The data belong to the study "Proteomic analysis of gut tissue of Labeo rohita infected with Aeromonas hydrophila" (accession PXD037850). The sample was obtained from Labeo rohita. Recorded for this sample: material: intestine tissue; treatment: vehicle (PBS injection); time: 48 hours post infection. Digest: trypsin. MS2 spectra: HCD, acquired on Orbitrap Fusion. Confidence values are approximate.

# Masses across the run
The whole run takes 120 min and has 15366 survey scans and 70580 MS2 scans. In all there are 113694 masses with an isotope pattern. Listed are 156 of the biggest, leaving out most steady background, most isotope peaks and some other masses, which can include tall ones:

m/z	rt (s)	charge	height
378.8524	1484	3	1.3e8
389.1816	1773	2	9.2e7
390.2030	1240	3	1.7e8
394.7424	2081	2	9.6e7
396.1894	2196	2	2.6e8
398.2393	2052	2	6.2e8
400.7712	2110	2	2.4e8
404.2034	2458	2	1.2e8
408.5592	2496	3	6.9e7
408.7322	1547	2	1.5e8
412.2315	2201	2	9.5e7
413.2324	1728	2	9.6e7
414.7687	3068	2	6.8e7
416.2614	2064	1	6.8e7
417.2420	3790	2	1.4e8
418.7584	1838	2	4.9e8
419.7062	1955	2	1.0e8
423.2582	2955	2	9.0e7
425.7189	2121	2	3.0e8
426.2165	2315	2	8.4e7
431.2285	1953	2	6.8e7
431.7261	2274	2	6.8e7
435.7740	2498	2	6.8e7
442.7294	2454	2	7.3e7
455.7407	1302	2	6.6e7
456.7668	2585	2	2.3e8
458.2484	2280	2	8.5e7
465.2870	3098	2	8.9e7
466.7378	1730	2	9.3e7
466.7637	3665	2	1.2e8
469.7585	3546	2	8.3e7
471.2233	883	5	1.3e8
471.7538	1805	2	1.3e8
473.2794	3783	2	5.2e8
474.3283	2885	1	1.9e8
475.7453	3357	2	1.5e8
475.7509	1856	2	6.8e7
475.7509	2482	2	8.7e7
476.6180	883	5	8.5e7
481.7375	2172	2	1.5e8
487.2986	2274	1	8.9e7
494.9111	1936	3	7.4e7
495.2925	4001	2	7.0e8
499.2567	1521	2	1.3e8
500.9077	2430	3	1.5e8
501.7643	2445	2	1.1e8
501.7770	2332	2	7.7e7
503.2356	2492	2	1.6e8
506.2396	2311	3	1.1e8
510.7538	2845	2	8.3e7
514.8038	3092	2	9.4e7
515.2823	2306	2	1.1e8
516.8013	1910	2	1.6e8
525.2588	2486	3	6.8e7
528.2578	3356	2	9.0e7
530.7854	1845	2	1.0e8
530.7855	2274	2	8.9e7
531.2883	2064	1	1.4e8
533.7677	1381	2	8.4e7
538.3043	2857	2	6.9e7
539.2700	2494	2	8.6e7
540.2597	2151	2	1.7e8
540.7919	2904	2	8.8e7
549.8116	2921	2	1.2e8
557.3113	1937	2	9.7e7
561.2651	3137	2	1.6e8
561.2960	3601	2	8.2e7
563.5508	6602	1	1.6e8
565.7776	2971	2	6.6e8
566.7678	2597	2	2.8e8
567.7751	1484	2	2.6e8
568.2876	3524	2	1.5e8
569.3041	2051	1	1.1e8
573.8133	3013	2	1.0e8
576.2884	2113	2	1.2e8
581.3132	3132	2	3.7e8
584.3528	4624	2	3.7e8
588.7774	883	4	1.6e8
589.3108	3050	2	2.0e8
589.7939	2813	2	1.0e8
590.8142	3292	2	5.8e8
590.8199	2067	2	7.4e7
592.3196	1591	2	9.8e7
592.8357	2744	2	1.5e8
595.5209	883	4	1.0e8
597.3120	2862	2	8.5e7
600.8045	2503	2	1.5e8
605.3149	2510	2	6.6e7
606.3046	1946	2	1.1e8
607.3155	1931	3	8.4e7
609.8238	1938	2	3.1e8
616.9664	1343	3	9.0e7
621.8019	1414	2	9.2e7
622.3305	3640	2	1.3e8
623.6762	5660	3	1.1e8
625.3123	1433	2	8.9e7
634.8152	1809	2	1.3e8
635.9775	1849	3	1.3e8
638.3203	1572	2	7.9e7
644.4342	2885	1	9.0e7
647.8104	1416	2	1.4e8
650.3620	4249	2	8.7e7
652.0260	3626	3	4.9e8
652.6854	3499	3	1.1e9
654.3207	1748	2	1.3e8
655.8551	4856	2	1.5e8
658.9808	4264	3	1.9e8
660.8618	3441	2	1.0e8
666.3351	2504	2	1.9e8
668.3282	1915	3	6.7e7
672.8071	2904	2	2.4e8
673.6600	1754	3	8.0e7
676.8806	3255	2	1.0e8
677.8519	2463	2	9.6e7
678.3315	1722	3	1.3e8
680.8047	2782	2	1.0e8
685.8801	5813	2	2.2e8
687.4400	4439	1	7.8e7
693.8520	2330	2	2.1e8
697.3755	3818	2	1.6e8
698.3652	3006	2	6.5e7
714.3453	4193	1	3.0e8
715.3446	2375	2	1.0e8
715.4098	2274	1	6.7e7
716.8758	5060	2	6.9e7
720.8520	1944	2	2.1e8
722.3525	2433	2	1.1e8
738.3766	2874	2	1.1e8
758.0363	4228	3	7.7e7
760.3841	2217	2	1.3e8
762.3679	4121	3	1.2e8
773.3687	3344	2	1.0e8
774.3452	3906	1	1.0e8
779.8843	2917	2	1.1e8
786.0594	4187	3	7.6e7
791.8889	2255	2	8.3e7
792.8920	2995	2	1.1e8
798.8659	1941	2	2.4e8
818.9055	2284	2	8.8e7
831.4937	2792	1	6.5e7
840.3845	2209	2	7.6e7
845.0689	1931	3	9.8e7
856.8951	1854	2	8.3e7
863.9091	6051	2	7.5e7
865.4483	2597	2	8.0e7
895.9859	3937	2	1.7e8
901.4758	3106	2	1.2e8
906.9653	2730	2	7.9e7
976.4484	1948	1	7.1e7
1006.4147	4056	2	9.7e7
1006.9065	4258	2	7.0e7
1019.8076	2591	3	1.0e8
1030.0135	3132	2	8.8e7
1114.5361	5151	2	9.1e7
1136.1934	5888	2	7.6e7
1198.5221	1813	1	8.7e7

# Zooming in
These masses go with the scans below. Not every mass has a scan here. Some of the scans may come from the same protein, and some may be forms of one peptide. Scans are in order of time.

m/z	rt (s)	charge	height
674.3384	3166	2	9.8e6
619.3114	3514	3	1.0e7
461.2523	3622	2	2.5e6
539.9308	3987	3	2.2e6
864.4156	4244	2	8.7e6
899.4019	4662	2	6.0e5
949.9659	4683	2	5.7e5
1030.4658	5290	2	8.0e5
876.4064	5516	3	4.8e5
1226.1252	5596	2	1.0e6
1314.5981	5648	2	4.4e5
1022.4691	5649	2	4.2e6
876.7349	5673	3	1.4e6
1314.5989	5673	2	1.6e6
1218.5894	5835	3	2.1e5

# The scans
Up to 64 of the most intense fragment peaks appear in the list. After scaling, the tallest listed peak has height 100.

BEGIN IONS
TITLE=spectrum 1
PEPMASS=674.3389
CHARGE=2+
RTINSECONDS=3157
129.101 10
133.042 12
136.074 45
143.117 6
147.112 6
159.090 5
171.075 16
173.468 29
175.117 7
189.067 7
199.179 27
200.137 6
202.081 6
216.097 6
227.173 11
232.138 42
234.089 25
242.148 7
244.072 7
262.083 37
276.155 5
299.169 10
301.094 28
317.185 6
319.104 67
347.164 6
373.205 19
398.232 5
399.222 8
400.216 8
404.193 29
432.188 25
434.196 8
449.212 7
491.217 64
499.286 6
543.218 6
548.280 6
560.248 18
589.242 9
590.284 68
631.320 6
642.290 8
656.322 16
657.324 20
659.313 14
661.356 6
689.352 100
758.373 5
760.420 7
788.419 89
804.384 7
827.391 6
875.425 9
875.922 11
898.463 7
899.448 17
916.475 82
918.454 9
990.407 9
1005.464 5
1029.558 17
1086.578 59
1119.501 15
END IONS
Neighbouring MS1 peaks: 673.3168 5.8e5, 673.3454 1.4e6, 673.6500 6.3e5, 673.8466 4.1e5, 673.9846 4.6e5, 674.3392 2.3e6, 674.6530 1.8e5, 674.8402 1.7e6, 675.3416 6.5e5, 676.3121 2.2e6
Peak annotations: [(175.117, "y1"), (232.138, "y2"), (347.164, "y3"), (434.196, "y4"), (491.217, "y5"), (590.284, "y6"), (689.352, "y7"), (788.419, "y8"), (916.475, "y9"), (1029.558, "y10"), (1086.578, "y11"), (262.083, "b2"), (319.104, "b3"), (432.188, "b4"), (560.248, "b5"), (659.313, "b6"), (758.373, "b7"), (898.463, "y9-H2O"), (899.448, "y9-NH3"), (244.072, "b2-H2O"), (301.094, "b3-H2O"), (543.218, "b5-NH3"), (642.290, "b6-NH3"), (133.042, "a1"), (234.089, "a2"), (404.193, "a4"), (631.320, "a6"), (242.148, "int LQ"), (299.169, "int GLQ"), (400.216, "int TGLQ")]
Rank 1: C(+57.02)TGLQVVVGSDGR - 99%
From: Alpha-amylase (H4Q32_003947, A0ABQ8MX98)

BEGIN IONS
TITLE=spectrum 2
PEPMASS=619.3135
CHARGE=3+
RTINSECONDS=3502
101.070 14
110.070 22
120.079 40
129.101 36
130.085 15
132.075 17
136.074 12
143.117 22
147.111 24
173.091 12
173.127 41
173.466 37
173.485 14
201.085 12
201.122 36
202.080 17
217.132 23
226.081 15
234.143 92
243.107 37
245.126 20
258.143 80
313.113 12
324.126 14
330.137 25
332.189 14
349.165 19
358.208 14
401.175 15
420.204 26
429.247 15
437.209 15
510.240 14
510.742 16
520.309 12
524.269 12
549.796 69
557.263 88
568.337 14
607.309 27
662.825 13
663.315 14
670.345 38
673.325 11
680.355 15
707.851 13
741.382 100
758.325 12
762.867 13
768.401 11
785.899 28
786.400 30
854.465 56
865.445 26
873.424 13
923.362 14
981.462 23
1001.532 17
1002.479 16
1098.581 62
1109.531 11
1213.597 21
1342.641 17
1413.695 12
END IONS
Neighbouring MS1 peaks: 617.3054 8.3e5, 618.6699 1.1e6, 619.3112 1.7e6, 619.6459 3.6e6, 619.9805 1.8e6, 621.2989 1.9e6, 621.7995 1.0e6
Peak annotations: [(147.111, "y1"), (234.143, "y2"), (349.165, "y3"), (420.204, "y4"), (557.263, "y5"), (670.345, "y6"), (741.382, "y7"), (854.465, "y8"), (1001.532, "y9"), (1098.581, "y10"), (549.796, "y10^2"), (607.309, "y11^2"), (1342.641, "y12"), (1413.695, "y13"), (201.122, "b2"), (758.325, "b7"), (129.101, "y1-H2O"), (130.085, "y1-NH3"), (662.825, "y12-H2O^2"), (663.315, "y12-NH3^2"), (762.867, "y14-NH3^2"), (173.127, "a2"), (173.091, "int AE-CO"), (201.085, "int AE"), (202.080, "int SN"), (217.132, "int PF-CO"), (243.107, "int NQ"), (245.126, "int PF"), (324.126, "int HAD"), (330.137, "int SNQ"), (358.208, "int PFI"), (401.175, "int SNQA"), (429.247, "int PFIA"), (437.209, "int IHAD"), (101.070, "imm(Q)"), (110.070, "imm(H)"), (120.079, "imm(F)")]
Rank 1: ISNQAEDPFIAIHADSK - 99%
From: Alpha-amylase (H4Q32_003947, A0ABQ8MX98)

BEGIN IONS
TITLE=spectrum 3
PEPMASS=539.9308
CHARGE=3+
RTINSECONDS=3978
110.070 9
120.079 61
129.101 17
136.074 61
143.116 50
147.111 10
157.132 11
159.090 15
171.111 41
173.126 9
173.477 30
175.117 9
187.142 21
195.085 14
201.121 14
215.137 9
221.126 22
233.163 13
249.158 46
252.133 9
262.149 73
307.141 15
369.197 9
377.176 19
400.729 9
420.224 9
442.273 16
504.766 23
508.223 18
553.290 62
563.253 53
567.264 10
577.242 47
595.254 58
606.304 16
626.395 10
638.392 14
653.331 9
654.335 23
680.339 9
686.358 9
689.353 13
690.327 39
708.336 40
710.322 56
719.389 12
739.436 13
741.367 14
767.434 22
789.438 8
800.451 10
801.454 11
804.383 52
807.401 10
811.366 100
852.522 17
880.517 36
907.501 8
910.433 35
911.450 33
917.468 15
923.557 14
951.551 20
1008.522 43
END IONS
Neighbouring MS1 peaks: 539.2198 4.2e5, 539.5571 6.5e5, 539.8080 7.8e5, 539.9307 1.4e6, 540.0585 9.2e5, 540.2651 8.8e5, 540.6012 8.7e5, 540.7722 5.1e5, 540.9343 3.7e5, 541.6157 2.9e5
Peak annotations: [(175.117, "y1"), (262.149, "y2"), (377.176, "y3"), (563.253, "y4"), (710.322, "y5"), (811.366, "y6"), (910.433, "y7"), (195.085, "b2"), (508.223, "b7"), (595.254, "b8"), (708.336, "b9"), (807.401, "b10"), (577.242, "b8-H2O"), (690.327, "b9-H2O"), (680.339, "a9"), (173.126, "int SI-CO"), (201.121, "int SI"), (110.070, "imm(H)"), (120.079, "imm(F)"), (159.090, "imm(W)")]
Rank 1: GHGAGGASIVTFWDSR - 99%
From: Alpha-amylase (H4Q32_003947, A0ABQ8MX98)

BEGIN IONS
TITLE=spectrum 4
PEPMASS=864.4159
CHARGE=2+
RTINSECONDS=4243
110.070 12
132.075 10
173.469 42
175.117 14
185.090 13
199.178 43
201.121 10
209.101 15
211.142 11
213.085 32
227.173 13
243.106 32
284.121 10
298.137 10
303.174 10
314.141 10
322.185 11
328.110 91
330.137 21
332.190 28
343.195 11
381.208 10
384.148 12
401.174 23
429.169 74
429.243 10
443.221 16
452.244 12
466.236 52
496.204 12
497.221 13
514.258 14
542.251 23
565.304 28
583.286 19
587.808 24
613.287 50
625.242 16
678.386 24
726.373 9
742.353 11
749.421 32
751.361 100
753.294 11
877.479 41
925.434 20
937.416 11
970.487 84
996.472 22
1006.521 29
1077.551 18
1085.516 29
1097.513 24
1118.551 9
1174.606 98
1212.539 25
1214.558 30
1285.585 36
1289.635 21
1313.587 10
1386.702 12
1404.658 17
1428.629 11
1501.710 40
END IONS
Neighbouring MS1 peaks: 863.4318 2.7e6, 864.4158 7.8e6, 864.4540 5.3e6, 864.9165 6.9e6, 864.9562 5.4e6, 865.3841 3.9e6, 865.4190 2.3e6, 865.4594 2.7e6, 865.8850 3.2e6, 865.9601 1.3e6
Compared with scan 2, this peptide measures about 128.10 Da lighter. The peaks in common include scan 2's b2. Shifted by that mass: that scan's y5 to 429.169 (y4 here), y6 to 542.251 (y5 here), y7 to 613.287 (y6 here), y8 to 726.373 (y7 here), y10 to 970.487 (y9 here).
Peak annotations: [(429.169, "y4"), (542.251, "y5"), (613.287, "y6"), (726.373, "y7"), (970.487, "y9"), (1085.516, "y10"), (1214.558, "y11"), (1285.585, "y12"), (201.121, "b2"), (443.221, "b4"), (514.258, "b5"), (298.137, "b3-NH3"), (1097.513, "b10-H2O"), (314.141, "int NQA"), (322.185, "int AIH"), (330.137, "int SNQ"), (401.174, "int SNQA"), (429.243, "int PFIA"), (110.070, "imm(H)")]
Rank 1: ISNQAEDPFIAIHADS - 99%
From: Alpha-amylase (H4Q32_003947, A0ABQ8MX98)

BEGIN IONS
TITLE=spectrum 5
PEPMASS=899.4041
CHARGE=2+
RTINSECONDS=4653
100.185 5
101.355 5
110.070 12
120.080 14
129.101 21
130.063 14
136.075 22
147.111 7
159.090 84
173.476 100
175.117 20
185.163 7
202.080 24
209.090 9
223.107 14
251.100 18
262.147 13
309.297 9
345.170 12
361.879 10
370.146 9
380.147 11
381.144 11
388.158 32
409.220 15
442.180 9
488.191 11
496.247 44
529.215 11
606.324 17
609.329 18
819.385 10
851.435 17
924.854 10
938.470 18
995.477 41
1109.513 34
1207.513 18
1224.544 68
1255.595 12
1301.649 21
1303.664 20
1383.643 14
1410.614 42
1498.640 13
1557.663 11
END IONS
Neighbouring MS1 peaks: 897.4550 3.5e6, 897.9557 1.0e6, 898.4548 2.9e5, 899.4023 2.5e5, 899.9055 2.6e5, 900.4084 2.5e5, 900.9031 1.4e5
Peak annotations: [(175.117, "y1"), (262.147, "y2"), (409.220, "y3"), (496.247, "y4"), (609.329, "y5"), (851.435, "y7"), (938.470, "y8"), (995.477, "y9"), (1109.513, "y10"), (1224.544, "y11"), (1410.614, "y12"), (202.080, "b2"), (388.158, "b3"), (1207.513, "y11-NH3"), (370.146, "b3-H2O"), (488.191, "int WWD"), (120.080, "imm(F)"), (159.090, "imm(W)")]
Rank 1: SNWWDNGSNQISFSR - 99%
From: Alpha-amylase (H4Q32_003947, A0ABQ8MX98)

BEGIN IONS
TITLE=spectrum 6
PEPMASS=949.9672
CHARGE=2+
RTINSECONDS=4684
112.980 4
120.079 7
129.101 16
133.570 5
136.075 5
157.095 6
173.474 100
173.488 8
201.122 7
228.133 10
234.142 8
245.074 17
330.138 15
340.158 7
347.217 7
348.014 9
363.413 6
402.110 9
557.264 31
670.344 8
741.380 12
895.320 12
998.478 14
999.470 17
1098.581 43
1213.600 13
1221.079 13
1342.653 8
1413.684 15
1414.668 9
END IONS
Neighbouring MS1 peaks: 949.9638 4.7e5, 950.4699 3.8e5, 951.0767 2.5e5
Relative to scan 2, the neutral mass is about 43.00 Da heavier. Shared peaks include that scan's y2, y6, y7, y10 and y13.
Peak annotations: [(234.142, "y2"), (670.344, "y6"), (741.380, "y7"), (1098.581, "y10"), (1213.600, "y11"), (1413.684, "y13"), (157.095, "b1"), (557.264, "b5"), (1342.653, "b12"), (340.158, "b3-H2O"), (129.101, "a1"), (330.138, "int SNQ"), (120.079, "imm(F)")]
Rank 1: (+43.01)-ISNQAEDPFIAIHADSK - 70%
From: Alpha-amylase (H4Q32_003947, A0ABQ8MX98), if the peptide is right

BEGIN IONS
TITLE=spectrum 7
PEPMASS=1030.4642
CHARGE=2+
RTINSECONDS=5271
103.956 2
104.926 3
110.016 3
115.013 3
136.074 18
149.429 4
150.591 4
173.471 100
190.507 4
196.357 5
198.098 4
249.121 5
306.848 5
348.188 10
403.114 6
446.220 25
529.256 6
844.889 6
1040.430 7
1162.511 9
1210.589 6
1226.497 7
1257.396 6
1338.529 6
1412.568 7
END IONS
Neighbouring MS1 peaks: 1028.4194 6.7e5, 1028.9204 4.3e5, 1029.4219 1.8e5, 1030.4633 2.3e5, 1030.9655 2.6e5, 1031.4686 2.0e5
Peak annotations: [(446.220, "y4"), (1040.430, "y9"), (1226.497, "y11"), (1412.568, "y12"), (348.188, "b3"), (529.256, "y5-CH4SO"), (136.074, "imm(Y)")]
Rank 1: LAYVSNWGEGWGFM(+15.99)PSDK - 90%
From: Alpha-amylase (H4Q32_003947, A0ABQ8MX98)

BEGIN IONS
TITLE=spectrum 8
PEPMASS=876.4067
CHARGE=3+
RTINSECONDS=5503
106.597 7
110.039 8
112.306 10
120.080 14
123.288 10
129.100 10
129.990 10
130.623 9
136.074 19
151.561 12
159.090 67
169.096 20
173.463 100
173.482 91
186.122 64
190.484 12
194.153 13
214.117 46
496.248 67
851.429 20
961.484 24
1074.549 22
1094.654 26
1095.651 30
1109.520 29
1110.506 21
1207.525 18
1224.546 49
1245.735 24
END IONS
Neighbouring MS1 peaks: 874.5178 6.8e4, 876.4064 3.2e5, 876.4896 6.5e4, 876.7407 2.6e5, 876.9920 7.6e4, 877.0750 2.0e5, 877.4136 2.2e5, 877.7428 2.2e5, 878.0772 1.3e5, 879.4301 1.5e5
Relative to scan 5, this peptide measures about 829.40 Da heavier. Shared peaks include scan 5's y4, y7, y10 and y11.
Peak annotations: [(496.248, "y4"), (851.429, "y7"), (1109.520, "y10"), (1224.546, "y11"), (1207.525, "y21^2"), (214.117, "b2"), (186.122, "a2"), (120.080, "imm(F)"), (159.090, "imm(W)")]
Rank 1: NVVNGQAFSNWWDNGSNQISFSR - 60%
From: Alpha-amylase (H4Q32_003947, A0ABQ8MX98), if the peptide is right

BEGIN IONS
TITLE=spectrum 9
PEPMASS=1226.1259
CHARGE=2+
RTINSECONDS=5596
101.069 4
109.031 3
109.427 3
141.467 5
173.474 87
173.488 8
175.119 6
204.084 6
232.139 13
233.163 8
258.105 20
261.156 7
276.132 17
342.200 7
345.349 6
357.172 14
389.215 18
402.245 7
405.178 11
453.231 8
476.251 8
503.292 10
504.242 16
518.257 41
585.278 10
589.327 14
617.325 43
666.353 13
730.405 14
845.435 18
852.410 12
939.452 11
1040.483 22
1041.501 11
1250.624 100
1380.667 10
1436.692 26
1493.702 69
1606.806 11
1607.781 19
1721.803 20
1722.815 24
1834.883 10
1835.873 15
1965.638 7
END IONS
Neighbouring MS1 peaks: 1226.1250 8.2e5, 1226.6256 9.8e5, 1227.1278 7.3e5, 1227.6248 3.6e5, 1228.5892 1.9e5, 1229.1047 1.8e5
Peak annotations: [(175.119, "y1"), (232.139, "y2"), (402.245, "y4"), (503.292, "y5"), (666.353, "y6"), (852.410, "y8"), (939.452, "y9"), (1040.483, "y10"), (1250.624, "y12"), (1436.692, "y14"), (1493.702, "y15"), (1606.806, "y16"), (1721.803, "y17"), (1834.883, "y18"), (261.156, "b2"), (389.215, "b3"), (518.257, "b4"), (617.325, "b5"), (730.405, "b6"), (845.435, "b7"), (233.163, "a2"), (589.327, "a5"), (258.105, "int QE"), (276.132, "int FQ"), (342.200, "int EVI"), (357.172, "int QEV"), (504.242, "int FQEV"), (101.069, "imm(Q)"), (1722.815, "y17 13C"), (1835.873, "y18 13C")]
Rank 1: IFQEVIDLGGEPITSGEYTGLGR - 50%; alternatively IFQEVIDLGGEPITSGEYTGIGR - 50%
From: Alpha-amylase (H4Q32_003947, A0ABQ8MX98)

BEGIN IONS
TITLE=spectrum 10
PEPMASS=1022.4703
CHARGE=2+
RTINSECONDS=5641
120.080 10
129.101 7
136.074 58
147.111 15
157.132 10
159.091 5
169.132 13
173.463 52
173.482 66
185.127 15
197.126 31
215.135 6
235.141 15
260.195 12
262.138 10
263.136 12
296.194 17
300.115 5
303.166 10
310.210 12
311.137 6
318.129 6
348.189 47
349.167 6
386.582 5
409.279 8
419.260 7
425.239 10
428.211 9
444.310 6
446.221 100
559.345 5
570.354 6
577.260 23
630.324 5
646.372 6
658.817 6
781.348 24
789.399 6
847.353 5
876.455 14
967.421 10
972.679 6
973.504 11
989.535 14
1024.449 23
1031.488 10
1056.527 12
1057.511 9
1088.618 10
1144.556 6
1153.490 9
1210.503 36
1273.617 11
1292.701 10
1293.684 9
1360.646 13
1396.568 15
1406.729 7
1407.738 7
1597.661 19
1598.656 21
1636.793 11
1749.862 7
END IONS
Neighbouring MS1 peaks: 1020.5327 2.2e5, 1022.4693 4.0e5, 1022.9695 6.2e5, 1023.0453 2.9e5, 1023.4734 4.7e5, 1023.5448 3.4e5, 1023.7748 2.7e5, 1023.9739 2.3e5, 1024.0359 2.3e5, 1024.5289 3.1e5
Against scan 7, the neutral mass is about 15.99 Da lighter. The peaks in common include that scan's b3 and y4. Shifted by that mass: that scan's y9 to 1024.449, y11 to 1210.503.
Peak annotations: [(147.111, "y1"), (262.138, "y2"), (349.167, "y3"), (446.221, "y4"), (577.260, "y5"), (781.348, "y7"), (967.421, "y8"), (1024.449, "y9"), (1153.490, "y10"), (1210.503, "y11"), (1597.661, "y14"), (185.127, "b2"), (348.189, "b3"), (129.101, "y1-H2O"), (428.211, "y4-H2O"), (630.324, "b6-H2O"), (157.132, "a2"), (235.141, "int YV-CO"), (263.136, "int YV"), (300.115, "int PSD"), (120.080, "imm(F)"), (136.074, "imm(Y)"), (159.091, "imm(W)"), (1598.656, "y14 13C")]
Rank 1: LAYVSNWGEGWGFMPSDK - 99%
From: Alpha-amylase (H4Q32_003947, A0ABQ8MX98)

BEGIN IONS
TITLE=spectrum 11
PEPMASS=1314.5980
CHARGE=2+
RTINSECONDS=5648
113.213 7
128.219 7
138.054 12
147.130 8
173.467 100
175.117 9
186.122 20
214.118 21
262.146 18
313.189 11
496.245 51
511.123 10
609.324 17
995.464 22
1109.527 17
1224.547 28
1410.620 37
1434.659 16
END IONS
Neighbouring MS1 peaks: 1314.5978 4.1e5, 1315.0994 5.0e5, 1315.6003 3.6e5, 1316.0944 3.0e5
Compared with scan 5, this peptide measures about 830.39 Da heavier. The peaks in common include scan 5's y1, y2, y4, y5, y9, y10, y11 and y12.
Peak annotations: [(175.117, "y1"), (262.146, "y2"), (496.245, "y4"), (609.324, "y5"), (995.464, "y9"), (1109.527, "y10"), (1224.547, "y11"), (1410.620, "y12"), (214.118, "b2"), (313.189, "b3"), (186.122, "a2")]
Rank 1: NVVN(+0.98)GQAFSNWWDNGSNQISFSR - 75%; alternatively NVVNGQAFSN(+0.98)WWDNGSNQISFSR - 5%
From: Alpha-amylase (H4Q32_003947, A0ABQ8MX98)

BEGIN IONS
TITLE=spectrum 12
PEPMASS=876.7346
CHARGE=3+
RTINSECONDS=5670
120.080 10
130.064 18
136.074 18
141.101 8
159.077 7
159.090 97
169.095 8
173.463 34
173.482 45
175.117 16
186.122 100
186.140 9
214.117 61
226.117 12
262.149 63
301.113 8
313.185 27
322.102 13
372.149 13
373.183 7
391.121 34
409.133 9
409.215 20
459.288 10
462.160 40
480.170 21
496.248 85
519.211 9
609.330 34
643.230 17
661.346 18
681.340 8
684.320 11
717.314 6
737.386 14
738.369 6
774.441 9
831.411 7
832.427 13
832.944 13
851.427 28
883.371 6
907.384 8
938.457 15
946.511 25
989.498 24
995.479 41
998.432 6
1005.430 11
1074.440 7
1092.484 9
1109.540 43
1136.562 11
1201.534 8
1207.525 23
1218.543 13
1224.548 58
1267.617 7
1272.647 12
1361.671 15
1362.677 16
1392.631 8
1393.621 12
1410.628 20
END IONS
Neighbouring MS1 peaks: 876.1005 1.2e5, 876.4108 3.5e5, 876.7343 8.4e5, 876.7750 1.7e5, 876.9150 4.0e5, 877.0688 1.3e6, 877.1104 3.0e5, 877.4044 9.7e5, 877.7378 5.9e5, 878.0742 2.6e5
Relative to scan 5, the neutral mass is about 830.39 Da heavier. The peaks in common include that scan's y3, y4, y5, y7, y8, y9, y11 and y12. Moved by the same mass: that scan's b3 to 1218.543 (b11 here).
Peak annotations: [(175.117, "y1"), (262.149, "y2"), (409.215, "y3"), (496.248, "y4"), (609.330, "y5"), (737.386, "y6"), (851.427, "y7"), (938.457, "y8"), (995.479, "y9"), (1224.548, "y11"), (1410.628, "y12"), (214.117, "b2"), (313.185, "b3"), (684.320, "b7"), (1218.543, "b11"), (1092.484, "y10-NH3"), (1207.525, "y11-NH3"), (1392.631, "y12-H2O"), (186.122, "a2"), (301.113, "int N(+0.98)GQ"), (372.149, "int N(+0.98)GQA"), (120.080, "imm(F)"), (159.090, "imm(W)")]
Rank 1: NVVN(+0.98)GQAFSNWWDNGSNQISFSR - 95%
From: Alpha-amylase (H4Q32_003947, A0ABQ8MX98)

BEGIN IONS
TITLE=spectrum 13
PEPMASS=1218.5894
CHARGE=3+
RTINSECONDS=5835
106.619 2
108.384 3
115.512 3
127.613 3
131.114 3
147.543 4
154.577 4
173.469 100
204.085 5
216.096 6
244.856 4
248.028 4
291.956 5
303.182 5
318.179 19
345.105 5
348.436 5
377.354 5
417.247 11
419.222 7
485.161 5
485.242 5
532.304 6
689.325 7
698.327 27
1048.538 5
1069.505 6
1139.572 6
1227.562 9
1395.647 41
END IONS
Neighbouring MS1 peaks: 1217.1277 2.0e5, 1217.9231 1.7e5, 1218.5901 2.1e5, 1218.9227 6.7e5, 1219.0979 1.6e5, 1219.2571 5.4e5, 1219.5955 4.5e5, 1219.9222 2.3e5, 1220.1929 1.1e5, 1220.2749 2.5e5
Peak annotations: [(419.222, "y4"), (532.304, "y5"), (1227.562, "y11"), (1395.647, "y13"), (698.327, "y13^2"), (318.179, "b3"), (417.247, "b4"), (689.325, "y13-H2O^2"), (216.096, "int NT"), (345.105, "int NDD")]
Rank 1: GFIVINNDDWELNETLNTGLPAGTYC(+57.02)DVISGQK - 60%
From: Alpha-amylase (H4Q32_003947, A0ABQ8MX98), if the peptide is right

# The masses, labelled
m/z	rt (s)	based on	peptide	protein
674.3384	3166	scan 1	C(+57.02)TGLQVVVGSDGR	Alpha-amylase (A0ABQ8MX98)
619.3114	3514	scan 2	ISNQAEDPFIAIHADSK	Alpha-amylase (A0ABQ8MX98)
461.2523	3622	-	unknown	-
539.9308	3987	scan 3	GHGAGGASIVTFWDSR	Alpha-amylase (A0ABQ8MX98)
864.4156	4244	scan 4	ISNQAEDPFIAIHADS	Alpha-amylase (A0ABQ8MX98)
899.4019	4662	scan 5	SNWWDNGSNQISFSR	Alpha-amylase (A0ABQ8MX98)
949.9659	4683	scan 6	(+43.01)-ISNQAEDPFIAIHADSK (uncertain)	Alpha-amylase (A0ABQ8MX98), if the peptide is right
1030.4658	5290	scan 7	LAYVSNWGEGWGFM(+15.99)PSDK	Alpha-amylase (A0ABQ8MX98)
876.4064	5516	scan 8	NVVNGQAFSNWWDNGSNQISFSR (uncertain)	Alpha-amylase (A0ABQ8MX98), if the peptide is right
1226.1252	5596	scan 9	IFQEVIDLGGEPITSGEYTGLGR (I or L uncertain)	Alpha-amylase (A0ABQ8MX98)
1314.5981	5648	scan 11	NVVN(+0.98)GQAFSNWWDNGSNQISFSR (uncertain)	Alpha-amylase (A0ABQ8MX98)
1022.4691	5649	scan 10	LAYVSNWGEGWGFMPSDK	Alpha-amylase (A0ABQ8MX98)
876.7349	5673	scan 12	NVVN(+0.98)GQAFSNWWDNGSNQISFSR	Alpha-amylase (A0ABQ8MX98)
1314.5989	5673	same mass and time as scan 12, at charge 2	NVVN(+0.98)GQAFSNWWDNGSNQISFSR	Alpha-amylase (A0ABQ8MX98)
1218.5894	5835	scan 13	GFIVINNDDWELNETLNTGLPAGTYC(+57.02)DVISGQK (uncertain)	Alpha-amylase (A0ABQ8MX98), if the peptide is right

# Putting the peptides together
- Scans 1, 2, 3, 4, 5, 7, 9, 10, 11 and 12: 8 peptides of Alpha-amylase (H4Q32_003947, A0ABQ8MX98). These scans cover residues 260-282, 304-321, 334-349, 430-452, 493-505 and 510-526 of its 527 residues. Scans 6, 8 and 13 may belong here too.